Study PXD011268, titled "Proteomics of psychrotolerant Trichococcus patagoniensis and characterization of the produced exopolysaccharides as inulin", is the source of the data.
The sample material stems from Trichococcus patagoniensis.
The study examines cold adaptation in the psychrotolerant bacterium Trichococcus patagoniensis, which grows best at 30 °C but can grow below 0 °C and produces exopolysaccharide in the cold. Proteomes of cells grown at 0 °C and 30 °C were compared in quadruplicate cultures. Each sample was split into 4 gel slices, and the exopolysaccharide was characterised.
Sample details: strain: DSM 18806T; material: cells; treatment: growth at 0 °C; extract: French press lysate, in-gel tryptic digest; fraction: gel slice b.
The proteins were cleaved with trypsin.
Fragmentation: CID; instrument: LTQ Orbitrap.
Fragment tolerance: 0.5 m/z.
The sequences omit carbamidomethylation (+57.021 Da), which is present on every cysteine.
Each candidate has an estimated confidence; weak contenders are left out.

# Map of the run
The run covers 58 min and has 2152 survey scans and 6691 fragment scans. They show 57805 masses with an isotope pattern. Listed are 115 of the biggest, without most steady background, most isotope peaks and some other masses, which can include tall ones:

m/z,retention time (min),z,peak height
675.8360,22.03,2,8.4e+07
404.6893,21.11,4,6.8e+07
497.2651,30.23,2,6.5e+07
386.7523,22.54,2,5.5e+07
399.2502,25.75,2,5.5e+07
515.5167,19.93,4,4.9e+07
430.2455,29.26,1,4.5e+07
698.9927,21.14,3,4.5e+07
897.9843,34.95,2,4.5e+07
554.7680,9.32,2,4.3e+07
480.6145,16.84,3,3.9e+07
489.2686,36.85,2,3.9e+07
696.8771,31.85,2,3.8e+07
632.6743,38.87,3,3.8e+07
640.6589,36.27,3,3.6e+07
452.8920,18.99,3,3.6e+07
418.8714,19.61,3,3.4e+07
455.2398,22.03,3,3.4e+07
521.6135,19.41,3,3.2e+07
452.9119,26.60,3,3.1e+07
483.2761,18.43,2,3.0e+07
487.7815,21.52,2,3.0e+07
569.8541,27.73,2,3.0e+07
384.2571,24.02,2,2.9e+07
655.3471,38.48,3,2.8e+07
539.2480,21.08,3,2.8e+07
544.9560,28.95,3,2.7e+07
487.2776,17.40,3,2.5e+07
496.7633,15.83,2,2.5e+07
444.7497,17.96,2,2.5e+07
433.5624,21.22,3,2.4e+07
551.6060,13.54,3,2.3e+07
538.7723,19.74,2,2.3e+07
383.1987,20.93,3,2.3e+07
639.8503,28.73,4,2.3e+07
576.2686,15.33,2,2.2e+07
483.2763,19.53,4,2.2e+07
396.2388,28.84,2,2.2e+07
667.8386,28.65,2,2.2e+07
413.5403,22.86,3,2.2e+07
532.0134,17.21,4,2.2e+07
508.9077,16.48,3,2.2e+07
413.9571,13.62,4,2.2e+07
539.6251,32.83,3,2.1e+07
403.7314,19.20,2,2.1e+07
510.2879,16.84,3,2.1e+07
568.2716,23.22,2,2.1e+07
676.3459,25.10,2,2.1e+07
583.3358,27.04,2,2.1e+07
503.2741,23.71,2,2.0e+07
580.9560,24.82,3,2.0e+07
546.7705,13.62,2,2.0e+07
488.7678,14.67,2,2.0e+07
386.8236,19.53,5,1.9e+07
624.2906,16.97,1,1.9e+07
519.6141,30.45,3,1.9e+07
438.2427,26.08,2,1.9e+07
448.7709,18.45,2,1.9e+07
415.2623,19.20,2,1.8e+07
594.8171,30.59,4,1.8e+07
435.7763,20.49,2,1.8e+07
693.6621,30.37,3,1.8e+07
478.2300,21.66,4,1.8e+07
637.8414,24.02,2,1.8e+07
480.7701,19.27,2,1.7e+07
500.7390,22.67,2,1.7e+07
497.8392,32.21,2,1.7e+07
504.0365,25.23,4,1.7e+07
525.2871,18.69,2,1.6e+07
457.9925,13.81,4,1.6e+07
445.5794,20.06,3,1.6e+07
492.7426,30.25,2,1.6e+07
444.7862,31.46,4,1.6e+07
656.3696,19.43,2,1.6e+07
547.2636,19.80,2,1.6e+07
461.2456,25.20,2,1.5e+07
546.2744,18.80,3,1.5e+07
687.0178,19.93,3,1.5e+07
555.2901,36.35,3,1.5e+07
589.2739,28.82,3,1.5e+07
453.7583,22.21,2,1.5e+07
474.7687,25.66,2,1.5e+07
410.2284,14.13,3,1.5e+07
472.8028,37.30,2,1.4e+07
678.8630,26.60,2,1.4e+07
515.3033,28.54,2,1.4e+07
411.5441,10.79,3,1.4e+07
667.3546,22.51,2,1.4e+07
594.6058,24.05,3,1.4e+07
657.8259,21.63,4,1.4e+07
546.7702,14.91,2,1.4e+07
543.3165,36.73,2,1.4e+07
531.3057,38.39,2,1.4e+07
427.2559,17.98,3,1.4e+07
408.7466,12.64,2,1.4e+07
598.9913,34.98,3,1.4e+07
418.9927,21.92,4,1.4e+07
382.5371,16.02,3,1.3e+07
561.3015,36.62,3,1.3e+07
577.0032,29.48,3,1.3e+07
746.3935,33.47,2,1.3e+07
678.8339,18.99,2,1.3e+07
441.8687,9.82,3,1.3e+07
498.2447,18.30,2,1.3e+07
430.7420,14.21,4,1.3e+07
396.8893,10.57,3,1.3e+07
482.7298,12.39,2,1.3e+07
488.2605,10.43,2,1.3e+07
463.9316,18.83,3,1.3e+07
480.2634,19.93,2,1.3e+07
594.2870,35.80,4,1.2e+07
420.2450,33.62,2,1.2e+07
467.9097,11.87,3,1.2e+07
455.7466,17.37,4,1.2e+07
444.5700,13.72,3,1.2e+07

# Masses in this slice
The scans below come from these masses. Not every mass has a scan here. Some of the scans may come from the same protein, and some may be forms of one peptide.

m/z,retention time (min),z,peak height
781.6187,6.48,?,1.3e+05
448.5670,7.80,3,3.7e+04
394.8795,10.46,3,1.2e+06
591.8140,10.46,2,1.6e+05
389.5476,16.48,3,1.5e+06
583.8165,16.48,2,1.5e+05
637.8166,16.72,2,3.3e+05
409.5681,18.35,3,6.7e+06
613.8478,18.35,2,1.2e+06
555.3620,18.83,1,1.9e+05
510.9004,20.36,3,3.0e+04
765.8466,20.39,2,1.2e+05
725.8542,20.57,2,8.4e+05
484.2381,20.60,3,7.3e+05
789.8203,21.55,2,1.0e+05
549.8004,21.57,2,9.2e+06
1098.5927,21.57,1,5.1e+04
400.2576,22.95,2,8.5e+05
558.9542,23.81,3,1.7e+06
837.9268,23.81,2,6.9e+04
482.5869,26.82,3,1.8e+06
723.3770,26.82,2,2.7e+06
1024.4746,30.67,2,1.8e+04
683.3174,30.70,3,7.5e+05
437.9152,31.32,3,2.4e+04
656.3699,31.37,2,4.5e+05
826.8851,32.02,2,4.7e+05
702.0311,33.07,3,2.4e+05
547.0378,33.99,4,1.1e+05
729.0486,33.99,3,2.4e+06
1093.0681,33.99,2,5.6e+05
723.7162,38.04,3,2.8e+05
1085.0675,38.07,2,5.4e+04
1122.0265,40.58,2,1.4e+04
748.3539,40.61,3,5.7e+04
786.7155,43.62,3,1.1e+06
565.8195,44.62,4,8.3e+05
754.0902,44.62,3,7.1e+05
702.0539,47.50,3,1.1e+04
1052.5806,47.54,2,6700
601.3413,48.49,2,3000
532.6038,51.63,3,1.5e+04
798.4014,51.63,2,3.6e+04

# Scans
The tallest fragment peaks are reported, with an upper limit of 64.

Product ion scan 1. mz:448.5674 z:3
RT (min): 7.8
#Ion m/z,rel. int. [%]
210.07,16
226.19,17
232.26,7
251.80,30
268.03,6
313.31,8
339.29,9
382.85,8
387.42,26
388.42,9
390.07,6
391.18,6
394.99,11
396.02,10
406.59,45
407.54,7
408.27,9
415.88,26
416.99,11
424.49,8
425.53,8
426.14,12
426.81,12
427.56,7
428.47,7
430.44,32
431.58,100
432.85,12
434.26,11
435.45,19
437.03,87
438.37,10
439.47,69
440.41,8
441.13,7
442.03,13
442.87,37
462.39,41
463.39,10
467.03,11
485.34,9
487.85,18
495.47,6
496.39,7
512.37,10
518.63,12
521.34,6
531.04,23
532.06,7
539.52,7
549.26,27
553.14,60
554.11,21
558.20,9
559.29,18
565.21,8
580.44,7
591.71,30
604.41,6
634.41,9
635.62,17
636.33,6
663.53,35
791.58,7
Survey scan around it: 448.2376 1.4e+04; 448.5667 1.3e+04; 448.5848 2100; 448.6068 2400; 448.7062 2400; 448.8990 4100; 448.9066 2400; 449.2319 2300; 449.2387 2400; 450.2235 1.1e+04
Peak assignments: y2 = 232.26 | y4 = 496.39 | y5 = 553.14 | y8++ = 442.03 | b4 = 462.39 | b5 = 549.26 | b6 = 663.53 | b7 = 791.58 | b7-H2O++ = 387.42 | b8-H2O++ = 415.88 | a5 = 521.34 | p-H2O+++ = 442.87 | b4 iso1 = 463.39 | y5 iso1 = 554.11
Assignment: RAAYSNKGTYGR (0.99)
Protein: Bifunctional NAD(P)H-hydrate repair enzyme (nnrE, A0A2T5IPM2)

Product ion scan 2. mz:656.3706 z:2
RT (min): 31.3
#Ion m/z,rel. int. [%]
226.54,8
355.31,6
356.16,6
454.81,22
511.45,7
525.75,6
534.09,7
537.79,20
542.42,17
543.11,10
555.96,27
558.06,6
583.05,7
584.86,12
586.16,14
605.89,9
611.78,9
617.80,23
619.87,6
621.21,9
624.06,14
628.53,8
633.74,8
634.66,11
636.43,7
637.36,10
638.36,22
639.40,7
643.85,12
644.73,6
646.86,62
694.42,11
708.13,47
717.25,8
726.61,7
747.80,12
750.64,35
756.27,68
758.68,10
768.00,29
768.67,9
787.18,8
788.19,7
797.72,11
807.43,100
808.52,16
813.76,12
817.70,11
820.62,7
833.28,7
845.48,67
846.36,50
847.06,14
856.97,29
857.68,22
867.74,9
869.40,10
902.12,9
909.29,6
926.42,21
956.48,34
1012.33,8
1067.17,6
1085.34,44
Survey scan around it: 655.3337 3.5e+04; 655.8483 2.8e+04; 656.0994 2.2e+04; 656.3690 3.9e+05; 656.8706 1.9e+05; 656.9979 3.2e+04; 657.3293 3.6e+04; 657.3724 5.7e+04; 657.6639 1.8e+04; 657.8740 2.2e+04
Peak assignments: y7 = 756.27 | y9 = 956.48 | y10 = 1085.34 | y10++ = 543.11 | b5 = 555.96 | y10-H2O++ = 534.09
Assignment: IIEVTPNGVVDR (0.90)
Protein: ATPase subunit of ABC transporter with duplicated ATPase domains (C8U37_1239, A0A2T5IBQ4)

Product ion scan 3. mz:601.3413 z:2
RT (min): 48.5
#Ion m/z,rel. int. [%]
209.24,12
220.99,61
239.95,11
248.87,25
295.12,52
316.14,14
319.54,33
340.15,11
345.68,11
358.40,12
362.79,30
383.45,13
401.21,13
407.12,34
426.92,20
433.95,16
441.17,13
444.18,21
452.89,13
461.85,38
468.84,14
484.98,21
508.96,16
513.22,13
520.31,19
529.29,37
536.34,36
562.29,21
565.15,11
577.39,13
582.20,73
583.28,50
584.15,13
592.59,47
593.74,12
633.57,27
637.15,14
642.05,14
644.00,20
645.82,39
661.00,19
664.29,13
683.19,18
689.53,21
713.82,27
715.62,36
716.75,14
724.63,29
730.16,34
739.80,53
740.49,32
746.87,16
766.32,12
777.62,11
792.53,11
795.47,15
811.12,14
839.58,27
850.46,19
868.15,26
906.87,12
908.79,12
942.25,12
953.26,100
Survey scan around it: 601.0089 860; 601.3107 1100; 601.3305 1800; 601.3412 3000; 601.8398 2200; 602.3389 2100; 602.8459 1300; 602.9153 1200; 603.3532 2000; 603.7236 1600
Peak assignments: y3 = 407.12 | y4 = 520.31 | y5 = 683.19 | y6 = 740.49 | y8 = 953.26 | b2 = 248.87 | b3 = 362.79 | b4 = 461.85 | b8 = 942.25 | a2 = 220.99 | a4 = 433.95
Assignment: TFNVGYLFLK (0.99)
Protein: Transposase (C8U37_1391, A0A2T5I6U8)

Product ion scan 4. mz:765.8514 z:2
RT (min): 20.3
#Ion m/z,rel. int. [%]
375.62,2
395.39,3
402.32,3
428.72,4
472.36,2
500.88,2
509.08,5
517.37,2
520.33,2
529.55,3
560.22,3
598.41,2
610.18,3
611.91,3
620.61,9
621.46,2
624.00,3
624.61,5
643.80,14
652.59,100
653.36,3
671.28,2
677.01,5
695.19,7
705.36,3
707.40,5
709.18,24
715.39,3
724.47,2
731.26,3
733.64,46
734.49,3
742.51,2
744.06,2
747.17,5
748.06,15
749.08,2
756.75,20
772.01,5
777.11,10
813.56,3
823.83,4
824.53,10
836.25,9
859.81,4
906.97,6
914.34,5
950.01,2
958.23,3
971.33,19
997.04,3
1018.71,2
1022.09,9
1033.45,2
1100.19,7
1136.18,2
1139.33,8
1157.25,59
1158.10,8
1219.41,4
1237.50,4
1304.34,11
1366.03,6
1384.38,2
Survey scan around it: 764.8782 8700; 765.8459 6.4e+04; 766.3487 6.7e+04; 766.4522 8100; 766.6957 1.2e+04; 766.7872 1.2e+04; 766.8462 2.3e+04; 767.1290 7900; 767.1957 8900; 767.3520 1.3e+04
Peak assignments: y5 = 509.08 | y6 = 624.00 | y7 = 695.19 | y9 = 971.33 | y10 = 1100.19 | y11 = 1157.25 | y12 = 1304.34 | y12++ = 652.59 | y13++ = 709.18 | b5 = 560.22 | b7 = 836.25 | b9 = 1022.09 | b11 = 1136.18 | b12 = 1237.50 | b13 = 1384.38 | y11-H2O = 1139.33 | y12-H2O++ = 643.80 | b12-H2O = 1219.41 | p-H2O++ = 756.75 | y11 iso1 = 1158.10
Assignment: ILM[Oxidation]GEM[Oxidation]EADGGTFK (0.99)
Protein: ATPase subunit of ABC transporter with duplicated ATPase domains (C8U37_1239, A0A2T5IBQ4)

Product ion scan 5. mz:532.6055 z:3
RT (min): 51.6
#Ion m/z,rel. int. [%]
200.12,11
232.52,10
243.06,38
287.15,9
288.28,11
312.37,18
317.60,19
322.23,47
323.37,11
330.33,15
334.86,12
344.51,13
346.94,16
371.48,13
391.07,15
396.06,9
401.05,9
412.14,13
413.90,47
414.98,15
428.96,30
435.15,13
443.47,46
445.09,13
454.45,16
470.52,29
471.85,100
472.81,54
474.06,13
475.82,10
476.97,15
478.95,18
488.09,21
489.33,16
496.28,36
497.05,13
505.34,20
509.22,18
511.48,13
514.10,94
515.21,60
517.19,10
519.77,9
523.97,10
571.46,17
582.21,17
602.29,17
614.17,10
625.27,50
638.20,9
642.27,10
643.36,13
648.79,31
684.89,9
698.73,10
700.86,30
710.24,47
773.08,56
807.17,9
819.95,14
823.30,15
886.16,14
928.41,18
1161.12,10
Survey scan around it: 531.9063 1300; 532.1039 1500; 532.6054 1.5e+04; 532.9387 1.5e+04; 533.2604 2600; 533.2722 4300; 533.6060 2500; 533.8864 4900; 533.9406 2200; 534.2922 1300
Peak assignments: y2 = 322.23 | y3 = 435.15 | y4 = 582.21 | y5 = 710.24 | y6 = 823.30 | y6++ = 412.14 | y10++ = 625.27 | y11++ = 698.73 | b2 = 200.12 | b3 = 346.94 | b7 = 773.08 | b8 = 886.16 | b8++ = 443.47 | b11++ = 638.20
Assignment: AQM[Oxidation]PDTLLQM[Oxidation]LFR (0.99)
Protein: Pyruvate carboxylase (C8U37_10548, A0A2T5IMW3)

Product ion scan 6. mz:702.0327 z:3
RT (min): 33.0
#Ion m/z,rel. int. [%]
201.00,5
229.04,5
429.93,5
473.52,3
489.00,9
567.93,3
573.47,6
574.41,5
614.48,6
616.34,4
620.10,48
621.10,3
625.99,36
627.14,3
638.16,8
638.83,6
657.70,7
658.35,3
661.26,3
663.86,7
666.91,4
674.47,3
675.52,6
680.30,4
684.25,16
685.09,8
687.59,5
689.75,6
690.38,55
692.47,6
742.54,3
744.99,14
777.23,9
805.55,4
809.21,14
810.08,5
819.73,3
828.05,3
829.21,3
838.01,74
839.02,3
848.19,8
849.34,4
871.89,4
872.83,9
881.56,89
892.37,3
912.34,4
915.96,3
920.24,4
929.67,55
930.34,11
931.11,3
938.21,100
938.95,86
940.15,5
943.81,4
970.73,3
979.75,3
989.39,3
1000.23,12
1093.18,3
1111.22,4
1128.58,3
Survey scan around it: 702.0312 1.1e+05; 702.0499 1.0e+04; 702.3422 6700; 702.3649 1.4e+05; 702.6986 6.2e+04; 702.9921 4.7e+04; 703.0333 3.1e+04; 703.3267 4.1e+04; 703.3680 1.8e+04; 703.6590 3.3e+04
Peak assignments: y7 = 777.23 | y8 = 848.19 | y9++ = 489.00 | y14++ = 744.99 | y15++ = 809.21 | y16++ = 838.01 | y17++ = 881.56 | y18++ = 938.21 | y18+++ = 625.99 | b2 = 229.04 | b4 = 429.93 | a2 = 201.00 | b14-NH3++ or b14-H2O++ = 684.25 | y17-NH3++ or y17-H2O++ = 872.83 | a9 or y18-NH3++ = 930.34 | y8 iso1 = 849.34
Assignment: DLNSGENVEAVKAGFANLQK (0.99)
Protein: Formate--tetrahydrofolate ligase (fhs, A0A2T5IKT3)

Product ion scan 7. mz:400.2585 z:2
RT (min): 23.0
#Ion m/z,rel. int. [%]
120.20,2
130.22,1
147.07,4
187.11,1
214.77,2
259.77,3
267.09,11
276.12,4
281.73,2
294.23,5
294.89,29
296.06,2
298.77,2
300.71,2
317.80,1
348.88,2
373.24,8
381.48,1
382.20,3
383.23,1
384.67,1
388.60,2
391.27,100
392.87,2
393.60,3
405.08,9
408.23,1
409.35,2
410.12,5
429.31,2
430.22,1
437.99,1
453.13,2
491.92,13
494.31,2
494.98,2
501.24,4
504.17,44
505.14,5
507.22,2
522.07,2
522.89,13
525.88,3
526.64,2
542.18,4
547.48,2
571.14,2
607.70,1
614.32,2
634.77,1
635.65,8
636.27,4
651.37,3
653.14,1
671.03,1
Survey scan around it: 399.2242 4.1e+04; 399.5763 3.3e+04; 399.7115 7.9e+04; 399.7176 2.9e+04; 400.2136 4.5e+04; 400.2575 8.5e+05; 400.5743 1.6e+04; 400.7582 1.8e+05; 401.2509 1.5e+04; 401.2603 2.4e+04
Peak assignments: y1 = 147.07 | y3 = 373.24 | y4 = 501.24 | y5 = 614.32 | b4-NH3 = 410.12 | b6-NH3 = 636.27 | p-H2O++ = 391.27
Assignment: QGIQIIK (0.99)
Protein: NADH:ubiquinone reductase (non-electrogenic) (C8U37_11119, A0A2T5IJB6)

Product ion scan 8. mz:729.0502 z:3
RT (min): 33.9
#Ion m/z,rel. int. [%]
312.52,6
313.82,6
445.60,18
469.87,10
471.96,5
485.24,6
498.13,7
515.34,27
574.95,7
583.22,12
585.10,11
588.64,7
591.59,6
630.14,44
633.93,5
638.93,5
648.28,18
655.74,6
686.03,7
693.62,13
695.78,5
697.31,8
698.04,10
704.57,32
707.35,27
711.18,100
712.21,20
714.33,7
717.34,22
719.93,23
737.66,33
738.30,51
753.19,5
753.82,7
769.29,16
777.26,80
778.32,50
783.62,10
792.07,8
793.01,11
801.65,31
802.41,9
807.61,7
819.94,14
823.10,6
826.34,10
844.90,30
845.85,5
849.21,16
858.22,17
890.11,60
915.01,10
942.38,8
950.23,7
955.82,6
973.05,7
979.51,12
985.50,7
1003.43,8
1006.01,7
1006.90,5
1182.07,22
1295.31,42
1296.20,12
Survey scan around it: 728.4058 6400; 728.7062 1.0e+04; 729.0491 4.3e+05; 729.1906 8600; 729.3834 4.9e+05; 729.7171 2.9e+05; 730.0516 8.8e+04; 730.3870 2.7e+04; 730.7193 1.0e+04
Peak assignments: y4 = 515.34 | y5 = 630.14 | y6 = 777.26 | y7 = 890.11 | y7++ = 445.60 | y8 = 1003.43 | y11++ = 638.93 | y13++ = 738.30 | y14++ = 801.65 | y15++ = 858.22 | b6 = 583.22 | b7 = 711.18 | b12++ = 591.59 | b13++ = 648.28 | b14++ = 704.57 | b19++ = 1006.01 | y4-NH3 = 498.13 | b14-H2O++ = 695.78 | b15-H2O++ = 769.29 | b7 iso1 = 712.21
Assignment: ILSGVIQPTTGDIIM[Oxidation]DPNER (0.99)
Protein: ATPase subunit of ABC transporter with duplicated ATPase domains (C8U37_1239, A0A2T5IBQ4)

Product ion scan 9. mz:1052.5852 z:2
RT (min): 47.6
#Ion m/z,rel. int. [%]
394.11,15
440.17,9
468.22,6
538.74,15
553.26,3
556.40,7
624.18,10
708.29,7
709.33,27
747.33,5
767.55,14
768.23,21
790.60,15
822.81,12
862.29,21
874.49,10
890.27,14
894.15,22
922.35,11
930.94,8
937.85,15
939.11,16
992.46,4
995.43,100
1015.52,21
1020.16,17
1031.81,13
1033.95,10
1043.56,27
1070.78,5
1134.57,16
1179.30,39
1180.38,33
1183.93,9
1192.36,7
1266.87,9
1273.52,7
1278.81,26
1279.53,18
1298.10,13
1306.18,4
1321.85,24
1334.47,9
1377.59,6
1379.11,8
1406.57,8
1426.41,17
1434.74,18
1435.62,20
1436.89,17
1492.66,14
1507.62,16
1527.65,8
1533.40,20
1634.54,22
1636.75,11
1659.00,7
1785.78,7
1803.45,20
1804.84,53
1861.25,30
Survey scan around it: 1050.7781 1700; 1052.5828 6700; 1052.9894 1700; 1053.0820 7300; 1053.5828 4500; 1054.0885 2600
Peak assignments: y8 = 922.35 | y10 = 1179.30 | y12 = 1377.59 | y13 = 1434.74 | y14 = 1533.40 | y14++ = 767.55 | y15 = 1634.54 | y16++ = 874.49 | y19++ = 995.43 | b13 = 1279.53 | b14 = 1426.41 | b15 = 1527.65 | b18++ = 930.94 | b6-H2O = 553.26 | b17-H2O = 1785.78 | p-H2O++ = 1043.56 | y10 iso1 = 1180.38 | y13 iso1 = 1435.62
Assignment: DLGALTVGVVTRPFTFEGPK (0.99)
Protein: Cell division protein FtsZ (ftsZ, A0A2T5IR51)

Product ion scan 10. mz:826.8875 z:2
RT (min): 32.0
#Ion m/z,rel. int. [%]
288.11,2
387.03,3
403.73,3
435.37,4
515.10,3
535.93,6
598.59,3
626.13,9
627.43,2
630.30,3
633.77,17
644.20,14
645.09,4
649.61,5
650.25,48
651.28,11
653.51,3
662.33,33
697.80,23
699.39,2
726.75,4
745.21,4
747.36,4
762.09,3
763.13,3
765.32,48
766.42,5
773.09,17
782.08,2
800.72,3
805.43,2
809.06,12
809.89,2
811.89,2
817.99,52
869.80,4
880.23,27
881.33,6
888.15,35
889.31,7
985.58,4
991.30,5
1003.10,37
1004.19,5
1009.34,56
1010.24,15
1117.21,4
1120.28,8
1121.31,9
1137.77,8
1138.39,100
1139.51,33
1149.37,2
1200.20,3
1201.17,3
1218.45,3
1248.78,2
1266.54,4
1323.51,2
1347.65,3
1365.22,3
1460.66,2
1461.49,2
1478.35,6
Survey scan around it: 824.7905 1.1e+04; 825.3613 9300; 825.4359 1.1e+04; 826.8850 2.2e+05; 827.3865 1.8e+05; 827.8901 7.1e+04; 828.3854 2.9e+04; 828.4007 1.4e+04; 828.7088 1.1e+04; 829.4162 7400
Peak assignments: y2 = 288.11 | y5 = 650.25 | y6 = 765.32 | y7 = 880.23 | y8 = 1009.34 | y9 = 1138.39 | y10 = 1266.54 | y10++ = 633.77 | y11 = 1323.51 | y11++ = 662.33 | y12++ = 697.80 | b4 = 387.03 | b5 = 515.10 | b6 = 644.20 | b7 = 773.09 | b8 = 888.15 | b9 = 1003.10 | b10 = 1117.21 | b11 = 1218.45 | b12 = 1365.22 | b13 = 1478.35 | y8-H2O = 991.30 | y9-H2O = 1120.28 | y9-NH3 = 1121.31 | b6-H2O = 626.13 | b11-H2O = 1200.20 | b11-NH3 = 1201.17 | b13-NH3 = 1461.49 | a7 = 745.21 | p-H2O++ = 817.99 | b6 iso1 = 645.09 | y5 iso1 = 651.28 | y6 iso1 = 766.42 | y7 iso1 = 881.33 | b8 iso1 = 889.31 | b9 iso1 = 1004.19 | y8 iso1 = 1010.24 | y9 iso1 = 1139.51
Assignment: [Gln->pyro-Glu]-QFAGKEEDDNTFLR (0.99)
Protein: ATPase subunit of ABC transporter with duplicated ATPase domains (C8U37_1239, A0A2T5IBQ4)

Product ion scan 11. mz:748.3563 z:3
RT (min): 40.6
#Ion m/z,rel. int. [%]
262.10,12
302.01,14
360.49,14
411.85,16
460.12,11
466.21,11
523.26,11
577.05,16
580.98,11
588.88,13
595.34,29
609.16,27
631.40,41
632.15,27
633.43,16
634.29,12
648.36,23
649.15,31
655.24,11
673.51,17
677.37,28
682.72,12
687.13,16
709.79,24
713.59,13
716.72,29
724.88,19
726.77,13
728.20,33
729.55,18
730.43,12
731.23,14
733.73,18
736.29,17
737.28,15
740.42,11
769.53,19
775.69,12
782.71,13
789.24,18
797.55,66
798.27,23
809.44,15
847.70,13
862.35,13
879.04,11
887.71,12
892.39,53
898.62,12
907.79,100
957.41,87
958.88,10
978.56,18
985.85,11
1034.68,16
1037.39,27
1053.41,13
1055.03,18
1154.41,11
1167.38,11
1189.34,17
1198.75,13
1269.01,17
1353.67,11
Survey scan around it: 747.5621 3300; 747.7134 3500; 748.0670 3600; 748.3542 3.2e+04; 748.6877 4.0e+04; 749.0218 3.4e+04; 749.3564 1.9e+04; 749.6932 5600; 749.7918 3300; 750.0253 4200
Peak assignments: y10++ = 595.34 | y12++ = 733.73 | y13++ = 797.55 | y15++ = 907.79 | y16++ = 957.41 | b7 = 649.15 | b18++ = 978.56 | b7-H2O = 631.40
Assignment: GSNAVGYQNYPDNGLEEFIR (0.90)
Protein: Pyruvate carboxylase (C8U37_10548, A0A2T5IMW3)

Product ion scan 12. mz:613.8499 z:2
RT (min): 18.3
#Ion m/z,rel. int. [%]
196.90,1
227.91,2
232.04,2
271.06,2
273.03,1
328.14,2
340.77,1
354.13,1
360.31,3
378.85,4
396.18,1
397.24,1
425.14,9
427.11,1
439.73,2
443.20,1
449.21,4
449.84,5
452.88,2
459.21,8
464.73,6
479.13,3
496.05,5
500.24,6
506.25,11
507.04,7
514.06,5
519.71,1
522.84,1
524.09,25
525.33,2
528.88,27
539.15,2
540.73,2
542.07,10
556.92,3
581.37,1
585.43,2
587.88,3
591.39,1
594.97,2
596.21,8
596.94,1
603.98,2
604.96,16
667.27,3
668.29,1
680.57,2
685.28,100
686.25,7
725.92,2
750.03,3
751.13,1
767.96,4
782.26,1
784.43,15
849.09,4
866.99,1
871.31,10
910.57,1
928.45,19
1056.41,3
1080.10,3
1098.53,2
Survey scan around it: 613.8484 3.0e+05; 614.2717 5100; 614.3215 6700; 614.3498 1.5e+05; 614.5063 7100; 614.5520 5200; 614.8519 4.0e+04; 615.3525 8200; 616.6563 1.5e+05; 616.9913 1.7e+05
Peak assignments: y3 = 360.31 | y4 = 459.21 | y6 = 685.28 | y7 = 784.43 | y8 = 871.31 | y9 = 928.45 | y9++ = 464.73 | y10++ = 500.24 | y11 = 1056.41 | y11++ = 528.88 | b7 = 542.07 | y6-H2O = 667.27 | b6-H2O = 425.14 | b7-H2O = 524.09 | a4 = 271.06 | a5 = 328.14 | p-H2O++ = 604.96 | y6 iso1 = 686.25
Assignment: GLGAGSVPEVGRK (0.99)
Protein: Cell division protein FtsZ (ftsZ, A0A2T5IR51)

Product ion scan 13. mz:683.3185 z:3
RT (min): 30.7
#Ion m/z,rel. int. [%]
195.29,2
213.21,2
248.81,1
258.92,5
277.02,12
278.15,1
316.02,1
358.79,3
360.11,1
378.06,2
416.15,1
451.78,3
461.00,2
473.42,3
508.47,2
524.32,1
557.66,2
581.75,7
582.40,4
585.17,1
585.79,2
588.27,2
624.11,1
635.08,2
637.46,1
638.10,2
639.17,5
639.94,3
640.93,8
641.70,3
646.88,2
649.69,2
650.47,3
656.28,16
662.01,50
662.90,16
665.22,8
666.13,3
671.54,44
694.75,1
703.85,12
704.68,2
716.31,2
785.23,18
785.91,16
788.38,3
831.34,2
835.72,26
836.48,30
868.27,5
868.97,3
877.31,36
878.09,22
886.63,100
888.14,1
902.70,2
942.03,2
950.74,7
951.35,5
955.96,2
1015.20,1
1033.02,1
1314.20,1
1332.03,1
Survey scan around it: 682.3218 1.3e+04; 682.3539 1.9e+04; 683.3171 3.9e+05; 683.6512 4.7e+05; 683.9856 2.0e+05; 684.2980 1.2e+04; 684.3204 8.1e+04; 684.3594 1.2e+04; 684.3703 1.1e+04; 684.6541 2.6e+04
Peak assignments: y4 = 473.42 | y5 = 588.27 | y6++ = 358.79 | y8++ = 451.78 | y12++ = 703.85 | y13++ = 785.23 | y14++ = 835.72 | y15++ = 886.63 | y16++ = 951.35 | b2 = 277.02 | b3 = 378.06 | b13++ = 788.38 | y16-H2O++ = 942.03 | b7-H2O = 868.27
Assignment: M[Oxidation]ETTYEDFLADKDVQAR (0.99)
Protein: ATPase subunit of ABC transporter with duplicated ATPase domains (C8U37_1239, A0A2T5IBQ4)

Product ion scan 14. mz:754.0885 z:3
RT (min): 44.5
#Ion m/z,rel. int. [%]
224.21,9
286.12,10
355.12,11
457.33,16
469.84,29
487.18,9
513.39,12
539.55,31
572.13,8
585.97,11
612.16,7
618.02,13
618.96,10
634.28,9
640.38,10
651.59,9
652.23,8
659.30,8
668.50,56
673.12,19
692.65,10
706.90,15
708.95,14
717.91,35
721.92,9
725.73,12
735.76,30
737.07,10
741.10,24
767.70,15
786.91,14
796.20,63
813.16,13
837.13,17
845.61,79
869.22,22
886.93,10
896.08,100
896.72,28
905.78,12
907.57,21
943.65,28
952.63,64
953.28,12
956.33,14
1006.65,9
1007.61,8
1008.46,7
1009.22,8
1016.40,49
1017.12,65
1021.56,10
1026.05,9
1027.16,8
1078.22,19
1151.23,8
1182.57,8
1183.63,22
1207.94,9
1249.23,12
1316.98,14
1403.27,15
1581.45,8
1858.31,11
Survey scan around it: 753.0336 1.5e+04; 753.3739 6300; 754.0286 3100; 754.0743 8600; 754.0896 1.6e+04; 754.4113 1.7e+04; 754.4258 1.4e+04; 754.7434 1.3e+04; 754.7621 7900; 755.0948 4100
Compared with scan 9, this peptide measures about 156.09 Da heavier. Moved by the same mass, divided by the ion's charge: scan 9's y8 to 1078.22 (y9 here), y14++ to 845.61 (y15++ here), y16++ to 952.63 (y17++ here).
Peak assignments: y5 = 585.97 | y9 = 1078.22 | y9++ = 539.55 | y10++ = 618.02 | y11++ = 668.50 | y12++ = 717.91 | y13++ = 767.70 | y14++ = 796.20 | y15++ = 845.61 | y16++ = 896.08 | y17++ = 952.63 | y19++ = 1016.40 | b5 = 469.84 | b11++ = 513.39 | b12 = 1182.57 | b13++ = 640.38 | y14-H2O++ = 786.91 | y16-H2O++ = 886.93 | b7-H2O = 652.23
Assignment: DLGALTVGVVTRPFTFEGPKR (0.99)
Protein: Cell division protein FtsZ (ftsZ, A0A2T5IR51)

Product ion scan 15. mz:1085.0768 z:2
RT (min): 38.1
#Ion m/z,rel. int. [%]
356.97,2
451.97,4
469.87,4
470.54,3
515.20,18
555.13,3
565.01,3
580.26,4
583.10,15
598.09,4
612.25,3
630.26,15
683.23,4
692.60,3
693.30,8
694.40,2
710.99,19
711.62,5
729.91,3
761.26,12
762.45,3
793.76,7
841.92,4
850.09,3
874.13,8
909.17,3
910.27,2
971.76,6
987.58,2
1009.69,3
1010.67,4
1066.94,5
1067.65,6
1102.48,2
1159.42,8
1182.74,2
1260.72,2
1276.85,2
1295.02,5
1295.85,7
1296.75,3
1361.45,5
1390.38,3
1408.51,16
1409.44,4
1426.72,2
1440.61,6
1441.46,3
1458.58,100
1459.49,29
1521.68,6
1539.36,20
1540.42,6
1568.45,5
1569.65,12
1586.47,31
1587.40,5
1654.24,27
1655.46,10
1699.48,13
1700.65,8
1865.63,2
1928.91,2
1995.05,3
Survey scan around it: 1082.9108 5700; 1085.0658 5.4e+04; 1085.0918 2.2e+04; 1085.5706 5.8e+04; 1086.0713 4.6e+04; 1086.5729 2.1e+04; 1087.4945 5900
Compared with scan 8, this peptide measures about 15.99 Da lighter. Recurring here: scan 8's b6, b7, y4 and y5. Moved by the same mass, divided by the ion's charge: scan 8's y6 to 761.26, y7 to 874.13, y13++ to 729.91, y14++ to 793.76.
Peak assignments: y4 = 515.20 | y5 = 630.26 | y6 = 761.26 | y7 = 874.13 | y9 = 1102.48 | y10 = 1159.42 | y10++ = 580.26 | y12 = 1361.45 | y13 = 1458.58 | y13++ = 729.91 | y14 = 1586.47 | y14++ = 793.76 | y15 = 1699.48 | y18++ = 971.76 | b6 = 583.10 | b7 = 710.99 | b9 = 909.17 | b11 = 1067.65 | b14 = 1408.51 | b18 = 1865.63 | b19 = 1995.05 | y13-H2O = 1440.61 | y14-H2O = 1568.45 | y14-NH3 = 1569.65 | b5-H2O = 451.97 | b6-H2O = 565.01 | b7-H2O = 693.30 | b15-H2O = 1521.68 | a6 = 555.13 | a7 = 683.23 | y6 iso1 = 762.45 | b9 iso1 = 910.27 | b14 iso1 = 1409.44 | y13 iso1 = 1459.49 | y14 iso1 = 1587.40 | y15 iso1 = 1700.65
Assignment: ILSGVIQPTTGDIIMDPNER (0.99)
Protein: ATPase subunit of ABC transporter with duplicated ATPase domains (C8U37_1239, A0A2T5IBQ4)

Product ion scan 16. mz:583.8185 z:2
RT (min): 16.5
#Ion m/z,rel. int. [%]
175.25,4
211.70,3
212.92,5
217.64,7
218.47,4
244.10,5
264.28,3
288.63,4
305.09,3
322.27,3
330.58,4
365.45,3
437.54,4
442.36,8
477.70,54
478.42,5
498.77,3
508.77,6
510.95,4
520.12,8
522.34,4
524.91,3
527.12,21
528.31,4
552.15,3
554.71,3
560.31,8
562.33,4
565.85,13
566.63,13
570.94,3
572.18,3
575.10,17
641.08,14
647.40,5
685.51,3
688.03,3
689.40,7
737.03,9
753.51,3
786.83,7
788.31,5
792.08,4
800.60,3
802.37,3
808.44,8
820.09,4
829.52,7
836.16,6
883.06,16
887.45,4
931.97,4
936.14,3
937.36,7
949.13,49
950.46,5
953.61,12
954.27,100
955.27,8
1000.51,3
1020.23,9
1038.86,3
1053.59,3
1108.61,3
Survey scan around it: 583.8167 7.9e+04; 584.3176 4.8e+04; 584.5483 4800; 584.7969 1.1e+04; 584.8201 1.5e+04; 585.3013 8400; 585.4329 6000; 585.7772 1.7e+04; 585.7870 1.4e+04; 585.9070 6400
Peak assignments: y5 = 641.08 | y7 = 883.06 | y8 = 954.27 | y8++ = 477.70 | y9++ = 527.12 | b2 = 212.92 | b7 = 820.09 | b8 = 949.13 | b9 = 1020.23 | y8 iso1 = 955.27
Assignment: LVANKYMEAK (0.99)
Protein: NADH:ubiquinone reductase (non-electrogenic) (C8U37_11119, A0A2T5IJB6)

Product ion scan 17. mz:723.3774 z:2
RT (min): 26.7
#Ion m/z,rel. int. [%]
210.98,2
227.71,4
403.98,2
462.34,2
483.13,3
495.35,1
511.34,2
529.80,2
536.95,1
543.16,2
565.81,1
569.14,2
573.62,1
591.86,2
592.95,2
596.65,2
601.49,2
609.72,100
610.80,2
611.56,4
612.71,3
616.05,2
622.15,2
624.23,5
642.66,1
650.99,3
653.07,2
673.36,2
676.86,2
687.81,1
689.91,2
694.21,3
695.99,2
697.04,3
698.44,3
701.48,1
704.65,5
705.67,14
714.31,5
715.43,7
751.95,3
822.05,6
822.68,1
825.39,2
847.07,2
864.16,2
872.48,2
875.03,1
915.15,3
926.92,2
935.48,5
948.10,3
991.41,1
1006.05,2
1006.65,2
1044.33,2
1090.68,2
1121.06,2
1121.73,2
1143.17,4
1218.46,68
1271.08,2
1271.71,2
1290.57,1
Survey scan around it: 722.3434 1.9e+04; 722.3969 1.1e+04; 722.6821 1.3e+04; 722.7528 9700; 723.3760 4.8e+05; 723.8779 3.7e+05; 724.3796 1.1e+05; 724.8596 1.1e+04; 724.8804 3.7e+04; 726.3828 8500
Peak assignments: y5 = 694.21 | y6 = 822.05 | y8 = 1006.05 | y10 = 1218.46 | y10++ = 609.72 | b2 = 227.71 | b7 = 751.95 | b8 = 915.15 | b10 = 1143.17 | y5-NH3 = 676.86
Assignment: VQPDAIQYDLQR (0.99)
Protein: NADH:ubiquinone reductase (non-electrogenic) (C8U37_11119, A0A2T5IJB6)

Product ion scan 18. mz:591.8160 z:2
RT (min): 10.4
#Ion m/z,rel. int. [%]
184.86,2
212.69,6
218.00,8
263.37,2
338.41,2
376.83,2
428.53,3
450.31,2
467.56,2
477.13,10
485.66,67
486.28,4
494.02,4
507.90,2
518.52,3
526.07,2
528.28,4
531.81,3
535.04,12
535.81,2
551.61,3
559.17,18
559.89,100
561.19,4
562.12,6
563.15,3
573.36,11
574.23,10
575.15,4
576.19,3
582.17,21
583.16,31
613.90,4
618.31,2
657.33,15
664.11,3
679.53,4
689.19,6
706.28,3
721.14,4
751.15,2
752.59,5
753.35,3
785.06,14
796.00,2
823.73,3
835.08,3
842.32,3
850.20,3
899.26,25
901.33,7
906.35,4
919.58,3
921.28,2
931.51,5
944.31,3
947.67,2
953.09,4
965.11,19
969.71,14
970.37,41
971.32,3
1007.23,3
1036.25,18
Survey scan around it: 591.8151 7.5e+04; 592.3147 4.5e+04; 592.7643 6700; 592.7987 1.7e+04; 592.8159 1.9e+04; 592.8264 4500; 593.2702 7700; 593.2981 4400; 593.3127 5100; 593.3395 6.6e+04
Against scan 16, this peptide measures about 16.00 Da heavier. Shifted by that mass: scan 16's b8 to 965.11, b9 to 1036.25, y5 to 657.33, y7 to 899.26, y8 to 970.37.
Peak assignments: y2 = 218.00 | y4 = 494.02 | y5 = 657.33 | y6 = 785.06 | y7 = 899.26 | y8 = 970.37 | y8++ = 485.66 | y9++ = 535.04 | b5 = 526.07 | b6 = 689.19 | b8 = 965.11 | b9 = 1036.25 | a2 = 184.86 | y8 iso1 = 971.32
Assignment: LVANKYM[Oxidation]EAK (0.99)
Protein: NADH:ubiquinone reductase (non-electrogenic) (C8U37_11119, A0A2T5IJB6)

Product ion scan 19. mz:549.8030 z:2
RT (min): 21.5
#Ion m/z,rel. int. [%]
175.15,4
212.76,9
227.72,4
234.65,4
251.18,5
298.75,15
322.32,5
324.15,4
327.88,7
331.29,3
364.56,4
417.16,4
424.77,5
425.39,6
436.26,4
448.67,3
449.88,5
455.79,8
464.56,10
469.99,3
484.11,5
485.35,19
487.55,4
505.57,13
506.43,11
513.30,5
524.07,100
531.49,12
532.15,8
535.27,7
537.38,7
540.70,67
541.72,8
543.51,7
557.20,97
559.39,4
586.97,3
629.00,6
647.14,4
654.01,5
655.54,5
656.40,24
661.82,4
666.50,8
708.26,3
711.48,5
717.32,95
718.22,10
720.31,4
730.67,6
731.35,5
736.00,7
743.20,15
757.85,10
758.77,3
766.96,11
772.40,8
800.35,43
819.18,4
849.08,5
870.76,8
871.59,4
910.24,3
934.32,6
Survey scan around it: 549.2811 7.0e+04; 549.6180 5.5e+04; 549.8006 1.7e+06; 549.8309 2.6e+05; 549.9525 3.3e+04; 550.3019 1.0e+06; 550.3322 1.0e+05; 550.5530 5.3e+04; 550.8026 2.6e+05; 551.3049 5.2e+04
Against scan 12, this peptide measures about 128.09 Da lighter. Moved by the same mass: that scan's y4 to 331.29 (y3 here), y6 to 557.20 (y5 here), y7 to 656.40 (y6 here), y8 to 743.20 (y7 here), y9 to 800.35 (y8 here).
Peak assignments: y1 = 175.15 | y3 = 331.29 | y5 = 557.20 | y6 = 656.40 | y7 = 743.20 | y8 = 800.35 | y10++ = 464.56 | b7-H2O = 524.07 | p-H2O++ = 540.70
Assignment: GLGAGSVPEVGR (0.99)
Protein: Cell division protein FtsZ (ftsZ, A0A2T5IR51)

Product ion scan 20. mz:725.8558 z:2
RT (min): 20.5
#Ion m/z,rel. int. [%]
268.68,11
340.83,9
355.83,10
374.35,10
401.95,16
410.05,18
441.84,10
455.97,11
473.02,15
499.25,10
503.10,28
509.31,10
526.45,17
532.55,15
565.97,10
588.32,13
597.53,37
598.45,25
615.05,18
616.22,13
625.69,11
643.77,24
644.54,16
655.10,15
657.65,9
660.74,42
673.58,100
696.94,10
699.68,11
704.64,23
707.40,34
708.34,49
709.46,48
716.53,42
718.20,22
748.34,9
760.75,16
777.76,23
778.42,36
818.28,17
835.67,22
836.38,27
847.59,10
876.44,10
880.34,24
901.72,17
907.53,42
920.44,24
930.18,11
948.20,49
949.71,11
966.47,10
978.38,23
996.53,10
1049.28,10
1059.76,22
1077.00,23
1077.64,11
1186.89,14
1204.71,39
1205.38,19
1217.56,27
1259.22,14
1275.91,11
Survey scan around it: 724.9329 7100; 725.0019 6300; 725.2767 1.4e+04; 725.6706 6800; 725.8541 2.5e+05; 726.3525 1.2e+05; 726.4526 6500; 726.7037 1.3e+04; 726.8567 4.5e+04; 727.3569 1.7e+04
Peak assignments: y3 = 374.35 | y4 = 503.10 | y6 = 673.58 | y7 = 836.38 | y8 = 907.53 | y9 = 978.38 | b4 = 401.95 | b5 = 473.02 | b7 = 615.05 | b8 = 778.42 | b10 = 948.20 | b11 = 1077.64 | b12 = 1205.38 | b9-NH3 or y7-H2O = 818.28 | p-H2O++ = 716.53
Assignment: ANTDAAAYGIEQAR (0.99)
Protein: NADH:ubiquinone reductase (non-electrogenic) (C8U37_11119, A0A2T5IJB6)

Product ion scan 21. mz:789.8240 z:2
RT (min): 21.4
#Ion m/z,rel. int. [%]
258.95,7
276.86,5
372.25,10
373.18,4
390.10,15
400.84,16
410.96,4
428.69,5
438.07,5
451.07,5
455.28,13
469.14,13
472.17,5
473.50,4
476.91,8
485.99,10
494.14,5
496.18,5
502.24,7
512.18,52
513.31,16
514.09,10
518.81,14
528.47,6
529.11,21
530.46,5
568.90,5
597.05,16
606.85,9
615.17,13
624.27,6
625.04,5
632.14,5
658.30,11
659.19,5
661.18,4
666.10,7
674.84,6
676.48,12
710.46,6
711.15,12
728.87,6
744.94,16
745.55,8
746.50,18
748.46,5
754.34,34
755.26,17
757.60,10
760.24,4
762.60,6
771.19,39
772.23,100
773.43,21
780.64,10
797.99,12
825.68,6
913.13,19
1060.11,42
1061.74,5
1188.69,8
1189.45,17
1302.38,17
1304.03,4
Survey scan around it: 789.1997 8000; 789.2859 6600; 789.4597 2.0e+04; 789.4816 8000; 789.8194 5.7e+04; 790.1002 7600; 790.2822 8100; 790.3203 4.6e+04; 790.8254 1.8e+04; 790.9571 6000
Peak assignments: y5 = 476.91 | y6 = 624.27 | y7 = 711.15 | y8 = 797.99 | y9 = 913.13 | y10 = 1060.11 | y12 = 1302.38 | b2 = 276.86 | b5 = 666.10 | b2-H2O = 258.95 | y4 or b3 = 390.10 | y11 or b10 = 1189.45 | p-H2O++ = 780.64
Assignment: M[Oxidation]ELEFDSSM[Oxidation]SDGAK (0.99)
Protein: Cell division protein FtsZ (ftsZ, A0A2T5IR51)

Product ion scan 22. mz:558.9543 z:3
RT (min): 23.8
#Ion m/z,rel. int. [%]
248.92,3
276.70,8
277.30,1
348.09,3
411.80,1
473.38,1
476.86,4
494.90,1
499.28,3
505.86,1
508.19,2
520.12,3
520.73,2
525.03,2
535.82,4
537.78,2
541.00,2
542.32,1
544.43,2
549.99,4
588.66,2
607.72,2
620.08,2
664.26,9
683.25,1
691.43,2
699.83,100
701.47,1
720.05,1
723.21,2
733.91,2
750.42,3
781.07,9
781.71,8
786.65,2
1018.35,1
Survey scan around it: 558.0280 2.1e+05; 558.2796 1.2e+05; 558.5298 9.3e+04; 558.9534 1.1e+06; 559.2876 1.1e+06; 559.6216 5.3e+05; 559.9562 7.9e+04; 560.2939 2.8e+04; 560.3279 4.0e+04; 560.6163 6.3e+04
Peak assignments: y8++ = 476.86 | y11++ = 664.26 | y12++ = 699.83 | y13++ = 781.07 | b3 = 348.09 | a2 = 248.92
Assignment: LYAIM[Oxidation]DEKNSIYAK (0.90)
Protein: ATPase subunit of ABC transporter with duplicated ATPase domains (C8U37_1239, A0A2T5IBQ4)

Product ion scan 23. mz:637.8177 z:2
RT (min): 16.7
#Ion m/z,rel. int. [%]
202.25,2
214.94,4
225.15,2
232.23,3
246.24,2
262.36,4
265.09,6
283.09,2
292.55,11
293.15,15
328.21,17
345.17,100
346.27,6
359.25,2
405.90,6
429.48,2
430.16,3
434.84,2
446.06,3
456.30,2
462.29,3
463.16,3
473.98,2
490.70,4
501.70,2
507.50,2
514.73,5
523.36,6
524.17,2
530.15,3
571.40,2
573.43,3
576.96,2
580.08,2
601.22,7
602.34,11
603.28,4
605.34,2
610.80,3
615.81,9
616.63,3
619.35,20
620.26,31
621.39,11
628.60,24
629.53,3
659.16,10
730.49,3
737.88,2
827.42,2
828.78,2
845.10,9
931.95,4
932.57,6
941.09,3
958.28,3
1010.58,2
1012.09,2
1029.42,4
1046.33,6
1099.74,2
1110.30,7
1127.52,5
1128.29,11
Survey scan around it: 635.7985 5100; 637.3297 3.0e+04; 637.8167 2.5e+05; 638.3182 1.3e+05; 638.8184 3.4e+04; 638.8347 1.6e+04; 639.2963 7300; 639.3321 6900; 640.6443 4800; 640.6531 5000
Peak assignments: y4 = 446.06 | y6 = 659.16 | y8 = 845.10 | y10 = 1046.33 | b4 = 430.16 | b6 = 615.81 | b9 = 958.28 | b11 = 1128.29 | b11-H2O = 1110.30 | p-H2O++ = 628.60 | b6 iso1 = 616.63
Assignment: DLNSGENVEAVK (0.99)
Protein: Formate--tetrahydrofolate ligase (fhs, A0A2T5IKT3)

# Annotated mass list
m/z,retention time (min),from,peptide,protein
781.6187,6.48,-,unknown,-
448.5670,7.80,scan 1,RAAYSNKGTYGR,nnrE
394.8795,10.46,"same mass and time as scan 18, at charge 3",LVANKYM[Oxidation]EAK,NADH:ubiquinone reductase (non-electrogenic) (A0A2T5IJB6)
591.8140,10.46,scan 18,LVANKYM[Oxidation]EAK,NADH:ubiquinone reductase (non-electrogenic) (A0A2T5IJB6)
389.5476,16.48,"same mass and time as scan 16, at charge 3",LVANKYMEAK,NADH:ubiquinone reductase (non-electrogenic) (A0A2T5IJB6)
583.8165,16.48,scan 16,LVANKYMEAK,NADH:ubiquinone reductase (non-electrogenic) (A0A2T5IJB6)
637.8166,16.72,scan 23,DLNSGENVEAVK,fhs
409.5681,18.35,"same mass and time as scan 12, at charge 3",GLGAGSVPEVGRK,ftsZ
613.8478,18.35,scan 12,GLGAGSVPEVGRK,ftsZ
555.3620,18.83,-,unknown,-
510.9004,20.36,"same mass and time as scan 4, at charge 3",ILM[Oxidation]GEM[Oxidation]EADGGTFK,ATPase subunit of ABC transporter with duplicated ATPase domains (A0A2T5IBQ4)
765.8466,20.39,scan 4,ILM[Oxidation]GEM[Oxidation]EADGGTFK,ATPase subunit of ABC transporter with duplicated ATPase domains (A0A2T5IBQ4)
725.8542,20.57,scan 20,ANTDAAAYGIEQAR,NADH:ubiquinone reductase (non-electrogenic) (A0A2T5IJB6)
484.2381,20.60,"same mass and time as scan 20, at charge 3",ANTDAAAYGIEQAR,NADH:ubiquinone reductase (non-electrogenic) (A0A2T5IJB6)
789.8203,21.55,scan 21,M[Oxidation]ELEFDSSM[Oxidation]SDGAK,ftsZ
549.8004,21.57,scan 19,GLGAGSVPEVGR,ftsZ
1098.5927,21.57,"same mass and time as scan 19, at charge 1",GLGAGSVPEVGR,ftsZ
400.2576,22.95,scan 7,QGIQIIK,NADH:ubiquinone reductase (non-electrogenic) (A0A2T5IJB6)
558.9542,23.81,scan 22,LYAIM[Oxidation]DEKNSIYAK,ATPase subunit of ABC transporter with duplicated ATPase domains (A0A2T5IBQ4)
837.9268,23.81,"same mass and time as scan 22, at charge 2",LYAIM[Oxidation]DEKNSIYAK,ATPase subunit of ABC transporter with duplicated ATPase domains (A0A2T5IBQ4)
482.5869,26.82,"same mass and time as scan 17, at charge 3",VQPDAIQYDLQR,NADH:ubiquinone reductase (non-electrogenic) (A0A2T5IJB6)
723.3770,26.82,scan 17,VQPDAIQYDLQR,NADH:ubiquinone reductase (non-electrogenic) (A0A2T5IJB6)
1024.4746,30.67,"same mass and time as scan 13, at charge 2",M[Oxidation]ETTYEDFLADKDVQAR,ATPase subunit of ABC transporter with duplicated ATPase domains (A0A2T5IBQ4)
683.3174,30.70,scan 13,M[Oxidation]ETTYEDFLADKDVQAR,ATPase subunit of ABC transporter with duplicated ATPase domains (A0A2T5IBQ4)
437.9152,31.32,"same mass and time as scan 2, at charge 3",IIEVTPNGVVDR,ATPase subunit of ABC transporter with duplicated ATPase domains (A0A2T5IBQ4)
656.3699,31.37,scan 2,IIEVTPNGVVDR,ATPase subunit of ABC transporter with duplicated ATPase domains (A0A2T5IBQ4)
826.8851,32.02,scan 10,[Gln->pyro-Glu]-QFAGKEEDDNTFLR,ATPase subunit of ABC transporter with duplicated ATPase domains (A0A2T5IBQ4)
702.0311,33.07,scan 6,DLNSGENVEAVKAGFANLQK,fhs
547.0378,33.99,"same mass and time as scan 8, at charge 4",ILSGVIQPTTGDIIM[Oxidation]DPNER,ATPase subunit of ABC transporter with duplicated ATPase domains (A0A2T5IBQ4)
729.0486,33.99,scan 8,ILSGVIQPTTGDIIM[Oxidation]DPNER,ATPase subunit of ABC transporter with duplicated ATPase domains (A0A2T5IBQ4)
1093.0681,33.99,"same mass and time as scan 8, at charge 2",ILSGVIQPTTGDIIM[Oxidation]DPNER,ATPase subunit of ABC transporter with duplicated ATPase domains (A0A2T5IBQ4)
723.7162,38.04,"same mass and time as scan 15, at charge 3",ILSGVIQPTTGDIIMDPNER,ATPase subunit of ABC transporter with duplicated ATPase domains (A0A2T5IBQ4)
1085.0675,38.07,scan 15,ILSGVIQPTTGDIIMDPNER,ATPase subunit of ABC transporter with duplicated ATPase domains (A0A2T5IBQ4)
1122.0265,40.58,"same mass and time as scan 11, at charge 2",GSNAVGYQNYPDNGLEEFIR,Pyruvate carboxylase (A0A2T5IMW3)
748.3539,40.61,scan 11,GSNAVGYQNYPDNGLEEFIR,Pyruvate carboxylase (A0A2T5IMW3)
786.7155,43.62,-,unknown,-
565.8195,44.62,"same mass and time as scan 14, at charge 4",DLGALTVGVVTRPFTFEGPKR,ftsZ
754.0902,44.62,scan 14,DLGALTVGVVTRPFTFEGPKR,ftsZ
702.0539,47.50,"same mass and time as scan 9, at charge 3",DLGALTVGVVTRPFTFEGPK,ftsZ
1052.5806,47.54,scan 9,DLGALTVGVVTRPFTFEGPK,ftsZ
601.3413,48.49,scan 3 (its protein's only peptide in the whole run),TFNVGYLFLK,Transposase (A0A2T5I6U8) (rests on one peptide)
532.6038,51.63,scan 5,AQM[Oxidation]PDTLLQM[Oxidation]LFR,Pyruvate carboxylase (A0A2T5IMW3)
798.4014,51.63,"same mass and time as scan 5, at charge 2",AQM[Oxidation]PDTLLQM[Oxidation]LFR,Pyruvate carboxylase (A0A2T5IMW3)

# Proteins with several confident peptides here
- Scans 2, 4, 8, 10, 13, 15 and 22: 6 peptides of ATPase subunit of ABC transporter with duplicated ATPase domains (C8U37_1239, A0A2T5IBQ4). These scans cover residues 46-65, 92-105, 364-377, 408-421 and 507-535 of its 544 residues.
- Scans 5 and 11: 2 peptides of Pyruvate carboxylase (C8U37_10548, A0A2T5IMW3). These scans cover residues 598-630 of its 1143 residues.
- Scans 6 and 23: 2 peptides of Formate--tetrahydrofolate ligase (fhs, A0A2T5IKT3). These scans cover residues 344-363 of its 558 residues.
- Scans 7, 16, 17, 18 and 20: 4 peptides of NADH:ubiquinone reductase (non-electrogenic) (C8U37_11119, A0A2T5IJB6). These scans cover residues 57-68, 227-233, 266-279 and 283-292 of its 622 residues.
- Scans 9, 12, 14, 19 and 21: 5 peptides of Cell division protein FtsZ (ftsZ, A0A2T5IR51). These scans cover residues 1-14, 69-81 and 124-144 of its 429 residues.